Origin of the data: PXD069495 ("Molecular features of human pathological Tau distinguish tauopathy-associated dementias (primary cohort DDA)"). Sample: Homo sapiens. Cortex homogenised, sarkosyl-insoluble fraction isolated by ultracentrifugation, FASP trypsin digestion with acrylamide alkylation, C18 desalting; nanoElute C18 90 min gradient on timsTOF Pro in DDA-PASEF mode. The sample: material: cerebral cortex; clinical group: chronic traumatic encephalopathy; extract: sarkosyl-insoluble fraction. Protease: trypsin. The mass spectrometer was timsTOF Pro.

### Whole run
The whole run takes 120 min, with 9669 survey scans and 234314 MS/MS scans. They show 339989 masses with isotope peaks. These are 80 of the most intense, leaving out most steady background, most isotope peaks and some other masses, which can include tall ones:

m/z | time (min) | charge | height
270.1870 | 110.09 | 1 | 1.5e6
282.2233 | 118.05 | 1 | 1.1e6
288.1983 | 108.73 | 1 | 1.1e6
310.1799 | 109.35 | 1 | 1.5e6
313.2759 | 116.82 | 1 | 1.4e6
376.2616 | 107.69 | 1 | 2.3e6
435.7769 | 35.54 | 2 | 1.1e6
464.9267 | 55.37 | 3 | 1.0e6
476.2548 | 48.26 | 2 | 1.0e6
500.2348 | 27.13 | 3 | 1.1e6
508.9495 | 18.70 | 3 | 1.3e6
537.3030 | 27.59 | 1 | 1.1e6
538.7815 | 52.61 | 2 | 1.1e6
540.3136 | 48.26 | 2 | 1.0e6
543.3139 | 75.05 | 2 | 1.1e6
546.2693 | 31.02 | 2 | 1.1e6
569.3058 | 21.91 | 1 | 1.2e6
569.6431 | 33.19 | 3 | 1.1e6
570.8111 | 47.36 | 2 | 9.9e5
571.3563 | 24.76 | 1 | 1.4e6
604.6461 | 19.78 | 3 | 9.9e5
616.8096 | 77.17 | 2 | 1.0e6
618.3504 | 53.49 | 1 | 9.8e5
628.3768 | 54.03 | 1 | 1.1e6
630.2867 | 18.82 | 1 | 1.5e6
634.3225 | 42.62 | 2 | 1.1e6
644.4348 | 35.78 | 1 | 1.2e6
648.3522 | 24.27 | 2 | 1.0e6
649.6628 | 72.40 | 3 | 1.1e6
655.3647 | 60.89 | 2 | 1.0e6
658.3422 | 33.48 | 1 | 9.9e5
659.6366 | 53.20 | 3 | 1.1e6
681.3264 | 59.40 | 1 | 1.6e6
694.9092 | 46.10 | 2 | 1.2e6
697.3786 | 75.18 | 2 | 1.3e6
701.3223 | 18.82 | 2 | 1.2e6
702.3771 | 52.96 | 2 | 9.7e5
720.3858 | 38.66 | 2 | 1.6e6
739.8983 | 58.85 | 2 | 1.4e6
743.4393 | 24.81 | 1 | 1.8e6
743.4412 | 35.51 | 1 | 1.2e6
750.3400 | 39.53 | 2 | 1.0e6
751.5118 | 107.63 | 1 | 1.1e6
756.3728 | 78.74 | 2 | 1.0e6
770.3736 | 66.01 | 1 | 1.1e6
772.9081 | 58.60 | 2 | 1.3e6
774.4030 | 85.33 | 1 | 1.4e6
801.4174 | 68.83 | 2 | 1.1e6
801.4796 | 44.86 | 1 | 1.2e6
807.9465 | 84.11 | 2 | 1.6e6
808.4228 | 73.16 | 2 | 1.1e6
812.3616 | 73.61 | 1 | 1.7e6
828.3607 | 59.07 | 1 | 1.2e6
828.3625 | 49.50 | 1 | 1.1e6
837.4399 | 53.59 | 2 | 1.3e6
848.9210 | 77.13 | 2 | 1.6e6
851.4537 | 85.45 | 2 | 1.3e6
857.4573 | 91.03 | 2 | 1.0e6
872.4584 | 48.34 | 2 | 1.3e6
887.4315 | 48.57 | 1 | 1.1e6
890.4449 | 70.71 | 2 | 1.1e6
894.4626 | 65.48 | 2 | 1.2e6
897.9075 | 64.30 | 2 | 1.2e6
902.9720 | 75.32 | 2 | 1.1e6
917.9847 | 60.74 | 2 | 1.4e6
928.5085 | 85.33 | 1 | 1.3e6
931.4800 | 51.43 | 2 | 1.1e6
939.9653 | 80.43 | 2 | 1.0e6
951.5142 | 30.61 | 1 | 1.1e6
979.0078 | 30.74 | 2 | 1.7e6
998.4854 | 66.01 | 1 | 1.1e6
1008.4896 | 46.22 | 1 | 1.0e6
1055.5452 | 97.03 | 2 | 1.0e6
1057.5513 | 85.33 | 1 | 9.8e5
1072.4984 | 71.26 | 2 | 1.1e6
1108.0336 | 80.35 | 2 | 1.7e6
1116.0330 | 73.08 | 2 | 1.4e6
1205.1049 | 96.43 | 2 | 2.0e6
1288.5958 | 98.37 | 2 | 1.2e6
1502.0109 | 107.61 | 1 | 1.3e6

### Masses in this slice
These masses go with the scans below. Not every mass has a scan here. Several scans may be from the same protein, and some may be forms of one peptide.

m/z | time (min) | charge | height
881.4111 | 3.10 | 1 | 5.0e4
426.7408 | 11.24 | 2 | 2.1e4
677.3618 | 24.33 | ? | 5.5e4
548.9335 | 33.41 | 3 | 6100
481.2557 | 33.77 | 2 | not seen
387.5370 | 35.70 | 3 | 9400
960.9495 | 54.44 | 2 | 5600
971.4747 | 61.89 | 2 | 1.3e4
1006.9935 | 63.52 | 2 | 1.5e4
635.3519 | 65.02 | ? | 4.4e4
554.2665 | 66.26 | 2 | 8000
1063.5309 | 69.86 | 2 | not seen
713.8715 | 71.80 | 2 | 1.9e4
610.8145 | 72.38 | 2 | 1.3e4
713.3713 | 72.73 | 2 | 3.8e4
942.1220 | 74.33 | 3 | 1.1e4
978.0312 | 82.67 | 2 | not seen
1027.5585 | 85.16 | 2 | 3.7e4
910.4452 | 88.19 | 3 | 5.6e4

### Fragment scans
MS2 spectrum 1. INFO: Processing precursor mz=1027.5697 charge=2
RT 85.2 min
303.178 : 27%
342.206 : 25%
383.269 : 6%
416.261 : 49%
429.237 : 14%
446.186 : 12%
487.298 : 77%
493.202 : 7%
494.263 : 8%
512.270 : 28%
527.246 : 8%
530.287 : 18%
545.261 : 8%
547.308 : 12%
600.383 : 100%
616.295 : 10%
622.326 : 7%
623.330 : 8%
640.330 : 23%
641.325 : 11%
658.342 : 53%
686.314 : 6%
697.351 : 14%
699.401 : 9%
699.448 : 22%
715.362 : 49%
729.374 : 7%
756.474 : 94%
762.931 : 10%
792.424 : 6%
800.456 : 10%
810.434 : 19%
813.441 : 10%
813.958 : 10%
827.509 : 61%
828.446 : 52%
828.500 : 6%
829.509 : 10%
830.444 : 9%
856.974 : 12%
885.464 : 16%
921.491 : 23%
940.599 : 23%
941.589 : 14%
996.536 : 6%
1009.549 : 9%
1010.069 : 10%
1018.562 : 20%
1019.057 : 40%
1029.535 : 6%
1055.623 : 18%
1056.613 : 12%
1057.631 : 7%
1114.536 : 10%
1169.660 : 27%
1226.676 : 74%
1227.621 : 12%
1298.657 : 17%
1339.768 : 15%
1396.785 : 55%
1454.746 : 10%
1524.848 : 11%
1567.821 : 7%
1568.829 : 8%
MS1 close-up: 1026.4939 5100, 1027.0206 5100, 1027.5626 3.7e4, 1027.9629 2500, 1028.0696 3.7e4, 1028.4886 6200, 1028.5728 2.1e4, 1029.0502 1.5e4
Labelled peaks: y2 +QR = 303.178 | y3 +L = 416.261 | y4 +A = 487.298 | y5 +L = 600.383 | y6 +V = 699.448 | y7 +G = 756.474 | y8 +A = 827.509 | y9 +L = 940.599 | y10 +D = 1055.623 | y11 +N = 1169.660 | y12 +G = 1226.676 | y13 +L = 1339.768 | y14 +G = 1396.785 | y15 +Q = 1524.848 | y15++ = 762.931 | y16++ +T = 813.441 | y17++ +S = 856.974 | y18++ +E = 921.491 | b3 +VIE = 342.206 | b4 +S = 429.237 | b5 +T = 530.287 | b6 +Q = 658.342 | b7 +G = 715.362 | b8 +L = 828.446 | b9 +G = 885.464 | b11 +ND = 1114.536 | b12 +L = 1227.621 | b13 +A = 1298.657 | b15 +GV = 1454.746 | b16 +L = 1567.821 | b5-H2O = 512.270 | b6-H2O = 640.330 | b7-H2O = 697.351 | b8-H2O = 810.434 | a8 = 800.456 | prec-H2O++ = 1018.562 | prec-NH3++ = 1019.057 | internal-ESTQ = 446.186 | b16 M+1 = 1568.829
Peptide call: VIESTQGLGNDLAGVLALQR
Match confidence: almost certain
Alternative assignments: none

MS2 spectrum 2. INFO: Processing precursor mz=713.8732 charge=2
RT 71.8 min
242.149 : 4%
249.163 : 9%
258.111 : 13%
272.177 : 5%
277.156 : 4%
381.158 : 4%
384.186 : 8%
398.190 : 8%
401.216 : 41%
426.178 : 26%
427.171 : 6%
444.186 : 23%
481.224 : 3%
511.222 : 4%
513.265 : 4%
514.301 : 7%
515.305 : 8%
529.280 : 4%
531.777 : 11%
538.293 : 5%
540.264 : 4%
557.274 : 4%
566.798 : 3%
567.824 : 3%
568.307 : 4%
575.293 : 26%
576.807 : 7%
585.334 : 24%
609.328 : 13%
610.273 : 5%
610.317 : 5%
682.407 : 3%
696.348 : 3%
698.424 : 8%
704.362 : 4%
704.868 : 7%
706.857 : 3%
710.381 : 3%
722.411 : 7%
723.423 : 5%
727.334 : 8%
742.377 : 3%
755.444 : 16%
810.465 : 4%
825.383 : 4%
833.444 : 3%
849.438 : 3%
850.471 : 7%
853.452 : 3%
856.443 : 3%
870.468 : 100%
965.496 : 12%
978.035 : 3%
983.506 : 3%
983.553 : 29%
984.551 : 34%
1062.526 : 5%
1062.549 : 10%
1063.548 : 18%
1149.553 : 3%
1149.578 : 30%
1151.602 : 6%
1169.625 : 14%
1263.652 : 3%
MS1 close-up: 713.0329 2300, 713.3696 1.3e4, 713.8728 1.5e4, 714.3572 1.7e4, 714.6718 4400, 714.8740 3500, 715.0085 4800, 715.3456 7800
Labelled peaks: y3 +PER = 401.216 | y4 +L = 514.301 | y5 +A = 585.334 | y6 +L = 698.424 | y7 +G = 755.444 | y8 +N(deam) = 870.468 | y9 +L = 983.553 | y10 +W = 1169.625 | b2 +EQ = 258.111 | b3 +W = 444.186 | b4 +L = 557.274 | y3-NH3 = 384.186 | y5-NH3 = 568.307 | y8-NH3 = 853.452 | y10-NH3++ = 576.807 | b3-H2O = 426.178 | b7-NH3 = 825.383 | a4 = 529.280 | prec-H2O++ = 704.868 | internal-GLA = 242.149 | y9 M+1 = 984.551
Peptide call: EQWLN(deam)GLALPER
Match confidence: almost certain
Alternative assignments: none

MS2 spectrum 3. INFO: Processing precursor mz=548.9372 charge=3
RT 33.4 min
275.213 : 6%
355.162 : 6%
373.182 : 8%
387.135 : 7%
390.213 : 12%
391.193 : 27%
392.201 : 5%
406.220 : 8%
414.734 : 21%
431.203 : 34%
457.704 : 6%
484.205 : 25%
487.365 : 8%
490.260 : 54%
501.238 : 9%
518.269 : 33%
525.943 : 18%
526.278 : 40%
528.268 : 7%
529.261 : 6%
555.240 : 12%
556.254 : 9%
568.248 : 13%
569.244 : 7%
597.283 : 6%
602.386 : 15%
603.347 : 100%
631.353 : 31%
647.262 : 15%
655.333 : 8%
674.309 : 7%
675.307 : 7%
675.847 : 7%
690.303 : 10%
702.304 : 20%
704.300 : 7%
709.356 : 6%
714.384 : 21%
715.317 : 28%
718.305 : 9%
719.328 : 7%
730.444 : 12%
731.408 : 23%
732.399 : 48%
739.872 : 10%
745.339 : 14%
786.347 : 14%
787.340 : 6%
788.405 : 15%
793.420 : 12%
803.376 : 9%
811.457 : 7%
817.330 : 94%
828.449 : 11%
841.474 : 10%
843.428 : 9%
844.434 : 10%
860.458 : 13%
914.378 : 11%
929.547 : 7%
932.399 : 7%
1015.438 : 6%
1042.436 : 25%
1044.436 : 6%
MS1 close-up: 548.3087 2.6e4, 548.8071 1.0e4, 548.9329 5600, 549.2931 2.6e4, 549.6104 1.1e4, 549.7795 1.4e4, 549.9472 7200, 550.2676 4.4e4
Labelled peaks: y3 +SER = 391.193 | y4 +V = 490.260 | y5 +L = 603.347 | y6 +Q = 731.408 | y7 +P = 828.449 | y7++ = 414.734 | b3 +(pyro)-EYR = 431.203 | b5 +PC(pam) = 702.304 | b6 +D = 817.330 | b7 +P = 914.378 | b8 +Q = 1042.436 | y3-H2O = 373.182 | y6-NH3 = 714.384 | y7-NH3++ = 406.220 | a5 = 674.309 | internal-PC(pam)D = 387.135
Peptide call: (pyro)-EYRPC(pam)DPQLVSER
Match confidence: more likely than not
Alternative assignments: none

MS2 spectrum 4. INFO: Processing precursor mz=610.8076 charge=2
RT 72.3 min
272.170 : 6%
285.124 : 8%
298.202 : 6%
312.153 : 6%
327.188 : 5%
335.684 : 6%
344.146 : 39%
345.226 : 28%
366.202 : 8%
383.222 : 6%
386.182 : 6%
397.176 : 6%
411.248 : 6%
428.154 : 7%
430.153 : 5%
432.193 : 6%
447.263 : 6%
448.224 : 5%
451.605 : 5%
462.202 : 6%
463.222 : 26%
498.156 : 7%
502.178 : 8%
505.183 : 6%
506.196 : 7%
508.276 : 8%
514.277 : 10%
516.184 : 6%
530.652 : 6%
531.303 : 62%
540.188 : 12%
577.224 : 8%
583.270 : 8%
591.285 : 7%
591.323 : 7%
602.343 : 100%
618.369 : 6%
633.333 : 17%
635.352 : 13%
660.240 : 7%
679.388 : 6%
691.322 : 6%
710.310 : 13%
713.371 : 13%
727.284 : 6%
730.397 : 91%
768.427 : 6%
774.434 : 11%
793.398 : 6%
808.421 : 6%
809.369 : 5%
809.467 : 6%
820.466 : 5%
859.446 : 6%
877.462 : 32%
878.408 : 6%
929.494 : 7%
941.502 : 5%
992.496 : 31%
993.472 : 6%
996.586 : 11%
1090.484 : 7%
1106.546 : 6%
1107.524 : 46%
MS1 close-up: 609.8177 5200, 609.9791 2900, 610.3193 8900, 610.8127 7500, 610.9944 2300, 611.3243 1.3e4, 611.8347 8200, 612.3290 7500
Labelled peaks: y3 +LGR = 345.226 | y4 +W = 531.303 | y5 +A = 602.343 | y6 +Q = 730.397 | y7 +F = 877.462 | y8 +D = 992.496 | y9 +D = 1107.524 | b3 +LDD = 344.146 | y4-NH3 = 514.277 | y6-NH3 = 713.371 | y9-NH3 = 1090.484 | internal-QAW = 386.182 | internal-DFQA = 462.202
Peptide call: LDDFQAWLGR
Match confidence: almost certain
Alternative assignments: none

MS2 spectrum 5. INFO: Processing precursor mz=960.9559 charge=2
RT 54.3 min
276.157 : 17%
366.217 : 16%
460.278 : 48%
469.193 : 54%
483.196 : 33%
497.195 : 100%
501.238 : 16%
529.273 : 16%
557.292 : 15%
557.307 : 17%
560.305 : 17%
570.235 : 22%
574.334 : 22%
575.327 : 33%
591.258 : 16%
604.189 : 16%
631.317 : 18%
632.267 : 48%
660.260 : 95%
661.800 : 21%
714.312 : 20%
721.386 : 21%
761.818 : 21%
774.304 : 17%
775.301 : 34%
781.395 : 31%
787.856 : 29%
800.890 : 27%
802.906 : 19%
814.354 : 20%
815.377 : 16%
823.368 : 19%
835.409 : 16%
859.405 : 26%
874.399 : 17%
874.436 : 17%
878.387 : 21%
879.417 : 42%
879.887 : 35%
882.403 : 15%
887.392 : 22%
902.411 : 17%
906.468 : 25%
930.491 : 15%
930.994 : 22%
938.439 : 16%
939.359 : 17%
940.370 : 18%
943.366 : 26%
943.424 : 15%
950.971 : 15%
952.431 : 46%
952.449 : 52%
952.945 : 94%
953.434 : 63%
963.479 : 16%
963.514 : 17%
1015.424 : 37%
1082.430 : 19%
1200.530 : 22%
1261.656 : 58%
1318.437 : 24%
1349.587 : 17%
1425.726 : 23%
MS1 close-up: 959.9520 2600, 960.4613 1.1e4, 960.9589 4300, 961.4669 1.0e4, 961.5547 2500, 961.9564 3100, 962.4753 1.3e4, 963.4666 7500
Labelled peaks: y2 +EK = 276.157 | y4 +LA = 460.278 | y6 +FN = 721.386 | y8 +NA = 906.468 | y11 +NLQ = 1261.656 | y13++ +HY = 781.395 | b4 = 497.195 | b5 +Y = 660.260 | b6 +N = 774.304 | b7 +L = 887.392 | b8 +Q = 1015.424 | b10 +NA = 1200.530 | b13++ +FNL = 787.856 | b14++ +A = 823.368 | y5-NH3 = 557.292 | a5 = 632.267 | prec-NH3++ = 952.449 | prec-NH3++ M+1 = 952.945
Peptide call: C(pam)NAHYNLQNAFNLAEK
Match confidence: almost certain
Alternative assignments: none

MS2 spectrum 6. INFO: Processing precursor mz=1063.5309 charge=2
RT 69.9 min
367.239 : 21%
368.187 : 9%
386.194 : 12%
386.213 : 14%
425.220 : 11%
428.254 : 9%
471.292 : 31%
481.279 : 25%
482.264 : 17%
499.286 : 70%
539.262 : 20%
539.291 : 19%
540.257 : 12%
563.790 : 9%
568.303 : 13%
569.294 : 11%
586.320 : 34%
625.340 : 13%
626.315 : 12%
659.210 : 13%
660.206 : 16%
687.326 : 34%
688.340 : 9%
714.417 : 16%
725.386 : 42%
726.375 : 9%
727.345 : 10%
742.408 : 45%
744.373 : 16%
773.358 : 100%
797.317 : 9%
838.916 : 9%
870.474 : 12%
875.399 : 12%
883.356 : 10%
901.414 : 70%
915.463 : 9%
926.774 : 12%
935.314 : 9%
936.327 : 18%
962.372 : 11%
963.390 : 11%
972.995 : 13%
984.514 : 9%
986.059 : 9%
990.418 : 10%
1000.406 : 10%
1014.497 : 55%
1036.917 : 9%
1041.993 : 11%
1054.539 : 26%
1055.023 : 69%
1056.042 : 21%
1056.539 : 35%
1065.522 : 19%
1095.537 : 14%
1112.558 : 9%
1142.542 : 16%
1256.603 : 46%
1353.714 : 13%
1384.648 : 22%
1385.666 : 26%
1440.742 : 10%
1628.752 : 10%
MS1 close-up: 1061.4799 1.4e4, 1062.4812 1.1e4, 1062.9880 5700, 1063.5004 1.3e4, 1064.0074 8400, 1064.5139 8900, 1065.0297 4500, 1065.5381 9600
Labelled peaks: y3 +SYR = 425.220 | y4 +N = 539.262 | y6 +SF = 773.358 | y7 +Q = 901.414 | y8 +L = 1014.497 | y9 +Q = 1142.542 | y10 +N = 1256.603 | y11 +Q = 1384.648 | b5 = 499.286 | b6 +S = 586.320 | b8 +GV = 742.408 | b9 +Q = 870.474 | b10 +N = 984.514 | b11 +Q = 1112.558 | b13 +LQ = 1353.714 | b14 +S = 1440.742 | b4-H2O = 368.187 | b5-H2O = 481.279 | b5-NH3 = 482.264 | b6-H2O = 568.303 | b6-NH3 = 569.294 | b7-H2O = 625.340 | b7-NH3 = 626.315 | b8-NH3 = 725.386 | b11-NH3 = 1095.537 | a5 = 471.292 | a8 = 714.417 | prec-H2O++ = 1054.539 | prec-NH3++ = 1055.023
Peptide call: LANSLSGVQNQLQSFNSYR
Match confidence: almost certain
Alternative assignments: none

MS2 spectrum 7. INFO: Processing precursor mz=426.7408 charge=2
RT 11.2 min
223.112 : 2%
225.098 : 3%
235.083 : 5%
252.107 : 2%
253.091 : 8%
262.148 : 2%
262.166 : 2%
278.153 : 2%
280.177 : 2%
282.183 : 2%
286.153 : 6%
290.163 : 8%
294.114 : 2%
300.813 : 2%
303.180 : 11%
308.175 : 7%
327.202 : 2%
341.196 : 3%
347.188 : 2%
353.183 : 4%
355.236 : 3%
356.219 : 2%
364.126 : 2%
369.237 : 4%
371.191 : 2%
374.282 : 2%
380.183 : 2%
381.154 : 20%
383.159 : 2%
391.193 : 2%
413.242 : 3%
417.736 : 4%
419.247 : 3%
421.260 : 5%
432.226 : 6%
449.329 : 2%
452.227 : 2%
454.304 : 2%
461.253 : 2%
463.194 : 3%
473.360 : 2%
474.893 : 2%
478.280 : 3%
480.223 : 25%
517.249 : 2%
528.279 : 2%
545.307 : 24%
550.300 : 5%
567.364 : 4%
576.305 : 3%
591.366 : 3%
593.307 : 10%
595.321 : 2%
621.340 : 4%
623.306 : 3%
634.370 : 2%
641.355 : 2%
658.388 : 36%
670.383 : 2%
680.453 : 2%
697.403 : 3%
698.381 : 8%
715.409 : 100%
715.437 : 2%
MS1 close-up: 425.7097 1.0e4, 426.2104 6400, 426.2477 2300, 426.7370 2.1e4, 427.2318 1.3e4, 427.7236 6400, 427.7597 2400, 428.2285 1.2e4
Labelled peaks: y3 +AGR = 303.180 | y4 +E = 432.226 | y5 +L = 545.307 | y6 +L = 658.388 | y7 +G = 715.409 | b3 +HGL = 308.175 | b4 +L = 421.260 | b5 +E = 550.300 | b6 +A = 621.340 | y3-NH3 = 286.153 | y5-NH3 = 528.279 | y6-NH3 = 641.355 | y7-H2O = 697.403 | y7-NH3 = 698.381 | b3-H2O = 290.163 | a3 = 280.177 | prec-H2O++ = 417.736 | internal-LLE = 356.219 | internal-GLLE = 413.242
Peptide call: HGLLEAGR
Match confidence: almost certain
Alternative assignments: none

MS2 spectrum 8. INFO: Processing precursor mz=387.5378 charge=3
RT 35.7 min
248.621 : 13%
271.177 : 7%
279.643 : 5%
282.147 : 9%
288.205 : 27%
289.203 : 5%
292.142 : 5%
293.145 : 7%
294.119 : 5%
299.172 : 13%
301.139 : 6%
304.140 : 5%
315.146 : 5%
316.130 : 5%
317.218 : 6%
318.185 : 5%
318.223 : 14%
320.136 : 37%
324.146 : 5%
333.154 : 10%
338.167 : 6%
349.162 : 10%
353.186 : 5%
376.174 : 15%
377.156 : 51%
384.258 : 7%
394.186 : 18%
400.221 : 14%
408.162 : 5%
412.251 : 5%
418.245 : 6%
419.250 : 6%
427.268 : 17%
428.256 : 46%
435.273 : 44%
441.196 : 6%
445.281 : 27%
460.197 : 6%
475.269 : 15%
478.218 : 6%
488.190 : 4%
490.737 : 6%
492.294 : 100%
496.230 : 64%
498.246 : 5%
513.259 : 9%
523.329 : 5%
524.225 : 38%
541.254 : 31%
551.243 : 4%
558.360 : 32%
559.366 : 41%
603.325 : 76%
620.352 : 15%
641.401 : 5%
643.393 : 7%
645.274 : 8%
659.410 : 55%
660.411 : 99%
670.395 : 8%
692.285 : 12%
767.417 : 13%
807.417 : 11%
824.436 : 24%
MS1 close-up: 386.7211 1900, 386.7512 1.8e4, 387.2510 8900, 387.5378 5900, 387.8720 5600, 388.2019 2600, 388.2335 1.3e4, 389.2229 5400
Labelled peaks: y2 +LR = 288.205 | y3 +F = 435.273 | y4 +G = 492.294 | y5 +Q = 620.352 | y6 +F = 767.417 | y7 +G = 824.436 | b4 = 394.186 | b5 +F = 541.254 | y2-NH3 = 271.177 | y3-NH3 = 418.245 | y4-NH3 = 475.269 | y5-NH3 = 603.325 | y7-NH3 = 807.417 | b3-NH3 = 320.136 | b4-H2O = 376.174 | b4-NH3 = 377.156 | b5-NH3 = 524.225 | a5 = 513.259
Peptide call: QAHGFQGFLR
Match confidence: almost certain
Alternative assignments: none

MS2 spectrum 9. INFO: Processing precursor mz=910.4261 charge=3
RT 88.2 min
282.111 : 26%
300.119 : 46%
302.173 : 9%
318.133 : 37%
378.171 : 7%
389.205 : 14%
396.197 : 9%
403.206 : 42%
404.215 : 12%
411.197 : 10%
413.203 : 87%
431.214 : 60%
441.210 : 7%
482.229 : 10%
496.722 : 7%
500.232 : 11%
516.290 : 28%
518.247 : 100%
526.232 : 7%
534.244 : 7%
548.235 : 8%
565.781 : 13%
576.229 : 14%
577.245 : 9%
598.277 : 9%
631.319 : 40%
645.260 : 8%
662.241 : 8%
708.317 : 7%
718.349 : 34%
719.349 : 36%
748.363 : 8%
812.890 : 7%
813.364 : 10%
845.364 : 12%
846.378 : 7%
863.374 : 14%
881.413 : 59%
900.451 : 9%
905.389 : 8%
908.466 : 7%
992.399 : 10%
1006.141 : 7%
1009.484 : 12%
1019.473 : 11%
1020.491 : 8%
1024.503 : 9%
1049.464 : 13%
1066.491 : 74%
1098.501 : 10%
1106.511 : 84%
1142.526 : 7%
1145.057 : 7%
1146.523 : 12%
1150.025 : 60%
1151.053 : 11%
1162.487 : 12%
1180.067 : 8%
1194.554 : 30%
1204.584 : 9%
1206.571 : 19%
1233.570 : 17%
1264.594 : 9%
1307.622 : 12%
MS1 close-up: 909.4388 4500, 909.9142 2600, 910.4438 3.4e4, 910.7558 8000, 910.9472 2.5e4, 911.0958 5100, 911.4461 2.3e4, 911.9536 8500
Labelled peaks: y3 +NNR = 403.206 | y4 +I = 516.290 | y5 +D = 631.319 | y6 +S = 718.349 | y7 +Y = 881.413 | y7++ = 441.210 | y9 +GQ = 1066.491 | y10 +Q = 1194.554 | y11 +I = 1307.622 | y19++ = 1106.511 | y20++ +S = 1150.025 | y21++ +L = 1206.571 | b3 +(ac)-SST = 318.133 | b4 +L = 431.214 | b5 +S = 518.247 | y8-NH3++ = 496.722 | y9-NH3 = 1049.464 | b3-H2O = 300.119 | b4-H2O = 413.203 | b5-H2O = 500.232 | b8-H2O = 813.364 | b11-H2O = 1162.487 | internal-STL = 302.173 | internal-STLS = 389.205 | internal-PTDFD = 576.229
Peptide call: (ac)-SSTLSPTDFDSLEIQGQYSDINNR
Match confidence: almost certain
Alternative assignments: none

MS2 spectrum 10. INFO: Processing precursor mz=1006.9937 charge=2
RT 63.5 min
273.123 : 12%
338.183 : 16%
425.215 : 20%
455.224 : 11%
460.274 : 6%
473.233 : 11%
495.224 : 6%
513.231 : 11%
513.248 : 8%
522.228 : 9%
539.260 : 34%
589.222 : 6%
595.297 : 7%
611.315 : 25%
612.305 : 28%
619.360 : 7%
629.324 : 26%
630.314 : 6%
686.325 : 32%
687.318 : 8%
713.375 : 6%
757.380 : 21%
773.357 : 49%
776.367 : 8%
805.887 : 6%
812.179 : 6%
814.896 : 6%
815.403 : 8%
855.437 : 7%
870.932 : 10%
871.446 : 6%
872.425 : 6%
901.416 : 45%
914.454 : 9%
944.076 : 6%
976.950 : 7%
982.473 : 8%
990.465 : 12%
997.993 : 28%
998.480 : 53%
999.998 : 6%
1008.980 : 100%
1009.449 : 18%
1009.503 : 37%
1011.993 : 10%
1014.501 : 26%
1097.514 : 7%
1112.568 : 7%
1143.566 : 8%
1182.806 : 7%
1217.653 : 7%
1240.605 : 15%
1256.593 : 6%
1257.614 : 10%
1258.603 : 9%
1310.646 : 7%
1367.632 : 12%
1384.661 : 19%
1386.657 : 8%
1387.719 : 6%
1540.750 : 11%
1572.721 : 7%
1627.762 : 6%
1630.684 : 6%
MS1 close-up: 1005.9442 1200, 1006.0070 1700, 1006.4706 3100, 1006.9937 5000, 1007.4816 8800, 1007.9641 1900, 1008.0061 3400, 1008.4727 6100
Relative to scan 6, this peptide measures about 113.07 Da lighter. Recurring here: scan 6's y3, y4, y6, y7, y8, y10 and y11. Shifted by that mass: that scan's b6 to 473.233 (b5 here), b8 to 629.324 (b7 here).
Labelled peaks: y2 +YR = 338.183 | y3 +S = 425.215 | y4 +N = 539.260 | y5 +F = 686.325 | y6 +S = 773.357 | y7 +Q = 901.416 | y8 +L = 1014.501 | y10 +NQ = 1256.593 | y11 +Q = 1384.661 | y13 +GV = 1540.750 | y14 +S = 1627.762 | y15++ +L = 870.932 | y16++ +S = 914.454 | b3 +ANS = 273.123 | b5 +LS = 473.233 | b7 +GV = 629.324 | b8 +Q = 757.380 | b11 +NQL = 1112.568 | y4-NH3 = 522.228 | y11-NH3 = 1367.632 | y14-NH3++ = 805.887 | b5-H2O = 455.224 | b6-NH3 = 513.231 | b7-H2O = 611.315 | b7-NH3 = 612.305 | b10-NH3 = 982.473 | b13-NH3 = 1310.646 | prec-H2O++ = 997.993 | prec-NH3++ = 998.480
Peptide call: ANSLSGVQNQLQSFNSYR
Match confidence: almost certain
Alternative assignments: none

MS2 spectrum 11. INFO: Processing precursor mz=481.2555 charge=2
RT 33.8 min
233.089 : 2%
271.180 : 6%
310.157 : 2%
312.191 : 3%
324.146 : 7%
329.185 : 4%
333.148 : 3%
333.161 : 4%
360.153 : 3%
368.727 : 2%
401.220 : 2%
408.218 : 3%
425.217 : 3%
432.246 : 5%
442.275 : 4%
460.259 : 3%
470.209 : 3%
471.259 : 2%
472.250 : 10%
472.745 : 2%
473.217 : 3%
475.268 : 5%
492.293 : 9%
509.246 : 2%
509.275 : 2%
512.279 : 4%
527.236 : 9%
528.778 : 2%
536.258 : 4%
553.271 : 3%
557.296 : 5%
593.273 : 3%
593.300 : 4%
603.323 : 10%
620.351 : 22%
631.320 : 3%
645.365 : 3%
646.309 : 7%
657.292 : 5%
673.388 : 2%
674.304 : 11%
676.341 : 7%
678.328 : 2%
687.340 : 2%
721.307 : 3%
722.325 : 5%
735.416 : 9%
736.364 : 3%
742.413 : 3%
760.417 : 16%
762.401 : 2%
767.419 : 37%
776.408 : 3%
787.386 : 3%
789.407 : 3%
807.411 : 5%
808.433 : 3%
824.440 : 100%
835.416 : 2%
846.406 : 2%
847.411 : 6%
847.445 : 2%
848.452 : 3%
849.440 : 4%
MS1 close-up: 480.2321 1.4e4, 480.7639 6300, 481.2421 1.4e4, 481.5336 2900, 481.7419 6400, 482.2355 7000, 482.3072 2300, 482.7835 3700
Against scan 8, the neutral mass is about 199.10 Da lighter. Recurring here: scan 8's y4, y5, y6 and y7.
Labelled peaks: y4 = 492.293 | y5 +Q = 620.351 | y6 +F = 767.419 | y7 +G = 824.440 | b4 = 470.209 | b5 +G = 527.236 | b6 +F = 674.304 | b7 +L = 787.386 | y2-NH3 = 271.180 | y4-NH3 = 475.268 | y5-NH3 = 603.323 | y7-NH3 = 807.411 | b3-H2O = 324.146 | a6 = 646.309 | prec-H2O++ = 472.250
Peptide call: HGFQGFLR
Match confidence: almost certain
Alternative assignments: none

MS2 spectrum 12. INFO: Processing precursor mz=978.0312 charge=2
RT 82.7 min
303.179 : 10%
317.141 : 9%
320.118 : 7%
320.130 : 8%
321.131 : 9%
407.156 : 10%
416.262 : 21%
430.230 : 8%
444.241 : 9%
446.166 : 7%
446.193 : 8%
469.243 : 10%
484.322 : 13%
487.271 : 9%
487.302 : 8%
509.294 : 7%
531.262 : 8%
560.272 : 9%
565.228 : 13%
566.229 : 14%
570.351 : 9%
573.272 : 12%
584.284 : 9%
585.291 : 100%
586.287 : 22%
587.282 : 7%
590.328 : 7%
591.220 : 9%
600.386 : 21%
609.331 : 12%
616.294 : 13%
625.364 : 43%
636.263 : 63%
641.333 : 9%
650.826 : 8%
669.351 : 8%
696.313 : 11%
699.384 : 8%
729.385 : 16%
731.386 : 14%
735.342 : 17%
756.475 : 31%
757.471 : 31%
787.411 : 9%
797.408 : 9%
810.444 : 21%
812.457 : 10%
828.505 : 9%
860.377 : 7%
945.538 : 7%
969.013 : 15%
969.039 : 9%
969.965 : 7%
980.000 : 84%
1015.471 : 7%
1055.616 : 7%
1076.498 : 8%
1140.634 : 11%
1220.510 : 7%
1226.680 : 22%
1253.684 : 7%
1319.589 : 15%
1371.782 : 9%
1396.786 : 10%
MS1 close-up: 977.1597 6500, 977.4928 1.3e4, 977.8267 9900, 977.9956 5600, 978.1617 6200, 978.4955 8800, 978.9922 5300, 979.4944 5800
Compared with scan 1, this peptide measures about 99.08 Da lighter. Recurring here: scan 1's y2, y3, y4, y5, y7, y10, y12 and y14. Moved by the same mass: that scan's b7 to 616.294 (b6 here), b8 to 729.385 (b7 here), b11 to 1015.471 (b10 here).
Labelled peaks: y2 +QR = 303.179 | y3 +L = 416.262 | y4 +A = 487.302 | y5 +L = 600.386 | y7 +GV = 756.475 | y10 +DLA = 1055.616 | y12 +GN = 1226.680 | y14 +GL = 1396.786 | b6 = 616.294 | b7 +L = 729.385 | b10 +GND = 1015.471 | prec-H2O++ = 969.039
Peptide call: IESTQGLGNDLAGVLALQR
Match confidence: almost certain
Alternative assignments: none

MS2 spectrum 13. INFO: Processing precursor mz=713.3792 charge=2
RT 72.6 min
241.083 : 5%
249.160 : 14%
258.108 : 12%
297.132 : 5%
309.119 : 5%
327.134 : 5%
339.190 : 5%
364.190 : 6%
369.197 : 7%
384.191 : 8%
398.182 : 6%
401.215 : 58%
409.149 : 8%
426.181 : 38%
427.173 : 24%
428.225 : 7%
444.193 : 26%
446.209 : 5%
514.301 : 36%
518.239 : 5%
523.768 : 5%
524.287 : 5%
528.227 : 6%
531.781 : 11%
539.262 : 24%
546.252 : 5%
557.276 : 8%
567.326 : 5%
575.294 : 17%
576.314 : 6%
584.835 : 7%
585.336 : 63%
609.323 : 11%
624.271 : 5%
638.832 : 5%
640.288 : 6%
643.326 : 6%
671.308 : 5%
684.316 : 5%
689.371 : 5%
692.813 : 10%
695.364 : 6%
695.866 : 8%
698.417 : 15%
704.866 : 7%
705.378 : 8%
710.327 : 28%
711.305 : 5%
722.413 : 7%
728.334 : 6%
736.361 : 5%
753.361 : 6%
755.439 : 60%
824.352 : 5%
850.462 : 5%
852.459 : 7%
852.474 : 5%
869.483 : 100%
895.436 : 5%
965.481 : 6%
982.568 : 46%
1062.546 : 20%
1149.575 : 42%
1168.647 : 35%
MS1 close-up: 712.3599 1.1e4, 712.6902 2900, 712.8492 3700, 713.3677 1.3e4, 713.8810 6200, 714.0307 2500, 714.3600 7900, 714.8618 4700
Against scan 2, this peptide measures about 0.99 Da lighter. Recurring here: scan 2's b2, b3, b4, y3, y4, y5, y6 and y7. Shifted by that mass: that scan's y8 to 869.483, y9 to 982.568, y10 to 1168.647.
Labelled peaks: y3 +PER = 401.215 | y4 +L = 514.301 | y5 +A = 585.336 | y6 +L = 698.417 | y7 +G = 755.439 | y8 +N = 869.483 | y9 +L = 982.568 | y10 +W = 1168.647 | y10++ = 584.835 | b2 +EQ = 258.108 | b3 +W = 444.193 | b4 +L = 557.276 | b5 +N = 671.308 | b6 +G = 728.334 | y3-NH3 = 384.191 | y5-H2O = 567.326 | y8-NH3 = 852.459 | y10-NH3++ = 576.314 | b2-NH3 = 241.083 | b3-H2O = 426.181 | b4-H2O = 539.262 | b6-H2O = 710.327 | b6-NH3 = 711.305 | b8-NH3 = 895.436 | prec-NH3++ = 704.866
Peptide call: EQWLNGLALPER
Match confidence: almost certain
Alternative assignments: none
Probable second peptide in the scan: YISPDQLADLYK, 2+, precursor 713.37. Ions: y5 = 609.323 | y6 = 722.413 | y7 = 850.462 | y9 = 1062.546 | y10 = 1149.575

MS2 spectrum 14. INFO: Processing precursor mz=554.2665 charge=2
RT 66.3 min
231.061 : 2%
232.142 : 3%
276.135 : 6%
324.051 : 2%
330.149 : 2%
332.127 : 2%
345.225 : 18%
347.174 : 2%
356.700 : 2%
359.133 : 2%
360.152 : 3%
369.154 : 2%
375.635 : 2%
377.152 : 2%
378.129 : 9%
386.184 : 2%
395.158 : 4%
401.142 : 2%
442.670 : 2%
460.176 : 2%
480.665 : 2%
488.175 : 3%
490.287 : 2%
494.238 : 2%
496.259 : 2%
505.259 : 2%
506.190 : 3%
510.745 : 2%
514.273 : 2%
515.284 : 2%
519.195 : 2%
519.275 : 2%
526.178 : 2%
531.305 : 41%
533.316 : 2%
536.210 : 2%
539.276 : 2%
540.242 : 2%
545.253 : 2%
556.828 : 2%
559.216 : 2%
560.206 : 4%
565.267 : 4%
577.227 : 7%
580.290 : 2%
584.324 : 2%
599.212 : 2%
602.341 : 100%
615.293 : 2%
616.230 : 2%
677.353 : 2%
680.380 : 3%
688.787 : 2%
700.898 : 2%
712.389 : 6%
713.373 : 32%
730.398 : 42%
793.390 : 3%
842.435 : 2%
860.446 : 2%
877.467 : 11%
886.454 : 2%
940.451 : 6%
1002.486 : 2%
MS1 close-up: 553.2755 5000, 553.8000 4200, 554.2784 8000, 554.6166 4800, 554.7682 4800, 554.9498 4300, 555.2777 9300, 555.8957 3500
Compared with scan 4, this peptide measures about 113.08 Da lighter. The peaks in common include scan 4's y3, y4, y5, y6 and y7. Moved by the same mass: that scan's b3 to 231.061 (b2 here).
Labelled peaks: y2 +GR = 232.142 | y3 +L = 345.225 | y4 +W = 531.305 | y5 +A = 602.341 | y6 +Q = 730.398 | y7 +F = 877.467 | b2 +DD = 231.061 | b3 +F = 378.129 | b4 +Q = 506.190 | b5 +A = 577.227 | y4-NH3 = 514.273 | y6-NH3 = 713.373 | y7-NH3 = 860.446 | b4-H2O = 488.175 | b5-H2O = 559.216 | b5-NH3 = 560.206 | prec-H2O++ = 545.253 | internal-FQ = 276.135 | internal-FQA = 347.174 | internal-QAW = 386.184
Peptide call: DDFQAWLGR
Match confidence: almost certain
Alternative assignments: none

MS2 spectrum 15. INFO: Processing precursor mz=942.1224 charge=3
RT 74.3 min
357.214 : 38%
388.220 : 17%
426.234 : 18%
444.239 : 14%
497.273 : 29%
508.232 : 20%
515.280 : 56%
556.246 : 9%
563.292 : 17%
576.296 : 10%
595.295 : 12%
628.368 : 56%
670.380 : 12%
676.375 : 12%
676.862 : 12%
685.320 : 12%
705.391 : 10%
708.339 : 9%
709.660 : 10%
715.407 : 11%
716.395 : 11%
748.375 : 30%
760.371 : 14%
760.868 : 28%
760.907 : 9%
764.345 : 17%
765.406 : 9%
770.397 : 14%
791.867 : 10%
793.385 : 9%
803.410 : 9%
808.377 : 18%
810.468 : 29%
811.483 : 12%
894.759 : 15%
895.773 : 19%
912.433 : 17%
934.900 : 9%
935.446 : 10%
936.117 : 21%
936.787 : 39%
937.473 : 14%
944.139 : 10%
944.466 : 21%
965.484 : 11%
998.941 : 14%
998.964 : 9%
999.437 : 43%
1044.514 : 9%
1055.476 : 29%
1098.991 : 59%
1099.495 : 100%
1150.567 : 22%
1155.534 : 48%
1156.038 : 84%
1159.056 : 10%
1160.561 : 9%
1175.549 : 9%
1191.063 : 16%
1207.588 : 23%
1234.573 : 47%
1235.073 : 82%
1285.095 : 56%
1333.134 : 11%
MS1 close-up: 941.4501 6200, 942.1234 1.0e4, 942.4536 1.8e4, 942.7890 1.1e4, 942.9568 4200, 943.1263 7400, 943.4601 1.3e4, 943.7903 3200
Labelled peaks: y3 +WM(ox)R = 508.232 | y6 +TQA = 808.377 | y14++ = 934.900 | y15++ +Q = 998.941 | y16++ +I = 1055.476 | y17++ +S = 1098.991 | y18++ +L = 1155.534 | y19++ +A = 1191.063 | y20++ +S = 1234.573 | y21++ +T = 1285.095 | y22+++ +L = 894.759 | b4 = 357.214 | b5 +S = 444.239 | b6 +A = 515.280 | b7 +L = 628.368 | b8 +S = 715.407 | b17++ = 944.466 | b21++ = 1159.056 | y22-NH3++ = 1333.134 | b5-H2O = 426.234 | b6-H2O = 497.273 | b9-H2O = 810.468 | b13-H2O++ = 676.862 | b17-H2O++ = 935.446 | b21-NH3++ = 1150.567 | prec-H2O+++ = 936.117 | y17++ M+1 = 1099.495 | y18++ M+1 = 1156.038 | y20++ M+1 = 1235.073
Peptide call: AALTSALSIQNYHLEC(pam)TETQAWM(ox)R
Match confidence: highly likely
Alternative assignments: none

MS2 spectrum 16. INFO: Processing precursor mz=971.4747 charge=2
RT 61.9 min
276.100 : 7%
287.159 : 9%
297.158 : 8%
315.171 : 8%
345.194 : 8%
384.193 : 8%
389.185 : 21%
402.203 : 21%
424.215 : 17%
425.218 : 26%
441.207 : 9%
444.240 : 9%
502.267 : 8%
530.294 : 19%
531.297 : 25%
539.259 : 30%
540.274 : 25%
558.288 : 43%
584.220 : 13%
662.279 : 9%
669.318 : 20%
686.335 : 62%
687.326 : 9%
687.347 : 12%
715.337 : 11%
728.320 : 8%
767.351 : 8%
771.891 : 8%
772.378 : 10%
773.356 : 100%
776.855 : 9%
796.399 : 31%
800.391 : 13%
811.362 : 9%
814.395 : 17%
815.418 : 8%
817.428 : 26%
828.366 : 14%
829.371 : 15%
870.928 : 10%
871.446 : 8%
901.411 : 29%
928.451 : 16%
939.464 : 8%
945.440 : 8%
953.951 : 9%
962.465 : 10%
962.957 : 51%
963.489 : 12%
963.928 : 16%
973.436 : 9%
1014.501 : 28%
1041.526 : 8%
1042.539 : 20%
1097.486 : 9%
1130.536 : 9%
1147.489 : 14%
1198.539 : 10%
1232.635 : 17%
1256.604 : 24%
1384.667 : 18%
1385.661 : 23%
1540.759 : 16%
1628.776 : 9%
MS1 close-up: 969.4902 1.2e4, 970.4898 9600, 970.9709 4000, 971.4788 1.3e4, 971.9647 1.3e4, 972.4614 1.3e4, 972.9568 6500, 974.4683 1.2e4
Relative to scan 10, this peptide measures about 71.04 Da lighter. Recurring here: scan 10's y3, y4, y6, y7, y8, y11, y13 and y15++. Shifted by that mass: scan 10's b5 to 402.203 (b4 here), b7 to 558.288 (b6 here), b8 to 686.335 (b7 here), b11 to 1041.526 (b10 here).
Labelled peaks: y3 +SYR = 425.218 | y4 +N = 539.259 | y6 +SF = 773.356 | y7 +Q = 901.411 | y8 +L = 1014.501 | y11 +QNQ = 1384.667 | y13 +GV = 1540.759 | y14++ +S = 814.395 | y15++ +L = 870.928 | b3 +NSL = 315.171 | b4 +S = 402.203 | b6 +GV = 558.288 | b7 +Q = 686.335 | b8 +N = 800.391 | b9 +Q = 928.451 | b10 +L = 1041.526 | b12 +QS = 1256.604 | b3-H2O = 297.158 | b4-H2O = 384.193 | b5-H2O = 441.207 | b6-H2O = 540.274 | b7-NH3 = 669.318 | b13-H2O = 1385.661 | a6 = 530.294 | prec-H2O++ = 962.465 | prec-NH3++ = 962.957
Peptide call: NSLSGVQNQLQSFNSYR
Match confidence: almost certain
Alternative assignments: none

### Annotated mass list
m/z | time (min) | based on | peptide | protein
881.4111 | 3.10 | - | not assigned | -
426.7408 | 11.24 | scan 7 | HGLLEAGR | SPTBN2
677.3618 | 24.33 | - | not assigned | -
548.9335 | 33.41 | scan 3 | (pyro)-EYRPC(pam)DPQLVSER (uncertain) | SPTBN2, if the peptide is right
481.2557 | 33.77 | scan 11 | HGFQGFLR | SPTBN2
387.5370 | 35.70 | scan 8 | QAHGFQGFLR | SPTBN2
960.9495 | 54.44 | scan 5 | C(pam)NAHYNLQNAFNLAEK | SPTBN2
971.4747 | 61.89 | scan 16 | NSLSGVQNQLQSFNSYR | SPTBN2
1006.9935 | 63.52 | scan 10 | ANSLSGVQNQLQSFNSYR | SPTBN2
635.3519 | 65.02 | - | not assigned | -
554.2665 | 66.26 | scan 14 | DDFQAWLGR | SPTBN2
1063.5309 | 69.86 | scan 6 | LANSLSGVQNQLQSFNSYR | SPTBN2
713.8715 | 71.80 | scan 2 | EQWLN(deam)GLALPER | SPTBN2
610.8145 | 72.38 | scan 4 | LDDFQAWLGR | SPTBN2
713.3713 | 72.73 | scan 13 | EQWLNGLALPER | SPTBN2
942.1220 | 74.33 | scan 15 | AALTSALSIQNYHLEC(pam)TETQAWM(ox)R | SPTBN2
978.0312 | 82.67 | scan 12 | IESTQGLGNDLAGVLALQR | SPTBN2
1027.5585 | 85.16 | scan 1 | VIESTQGLGNDLAGVLALQR | SPTBN2
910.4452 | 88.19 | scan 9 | (ac)-SSTLSPTDFDSLEIQGQYSDINNR | SPTBN2

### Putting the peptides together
- Scans 1, 2, 4, 5, 6, 7, 8, 9, 10, 11, 12, 13, 14, 15 and 16: 14 peptides of Spectrin beta chain, non-erythrocytic 2 (SPTBN2, O15020). These scans cover residues 2-25, 231-246, 333-351, 872-883, 952-975, 980-999, 1074-1083, 1170-1179 and 1229-1236 of its 2390 residues. Scan 3 may belong here too.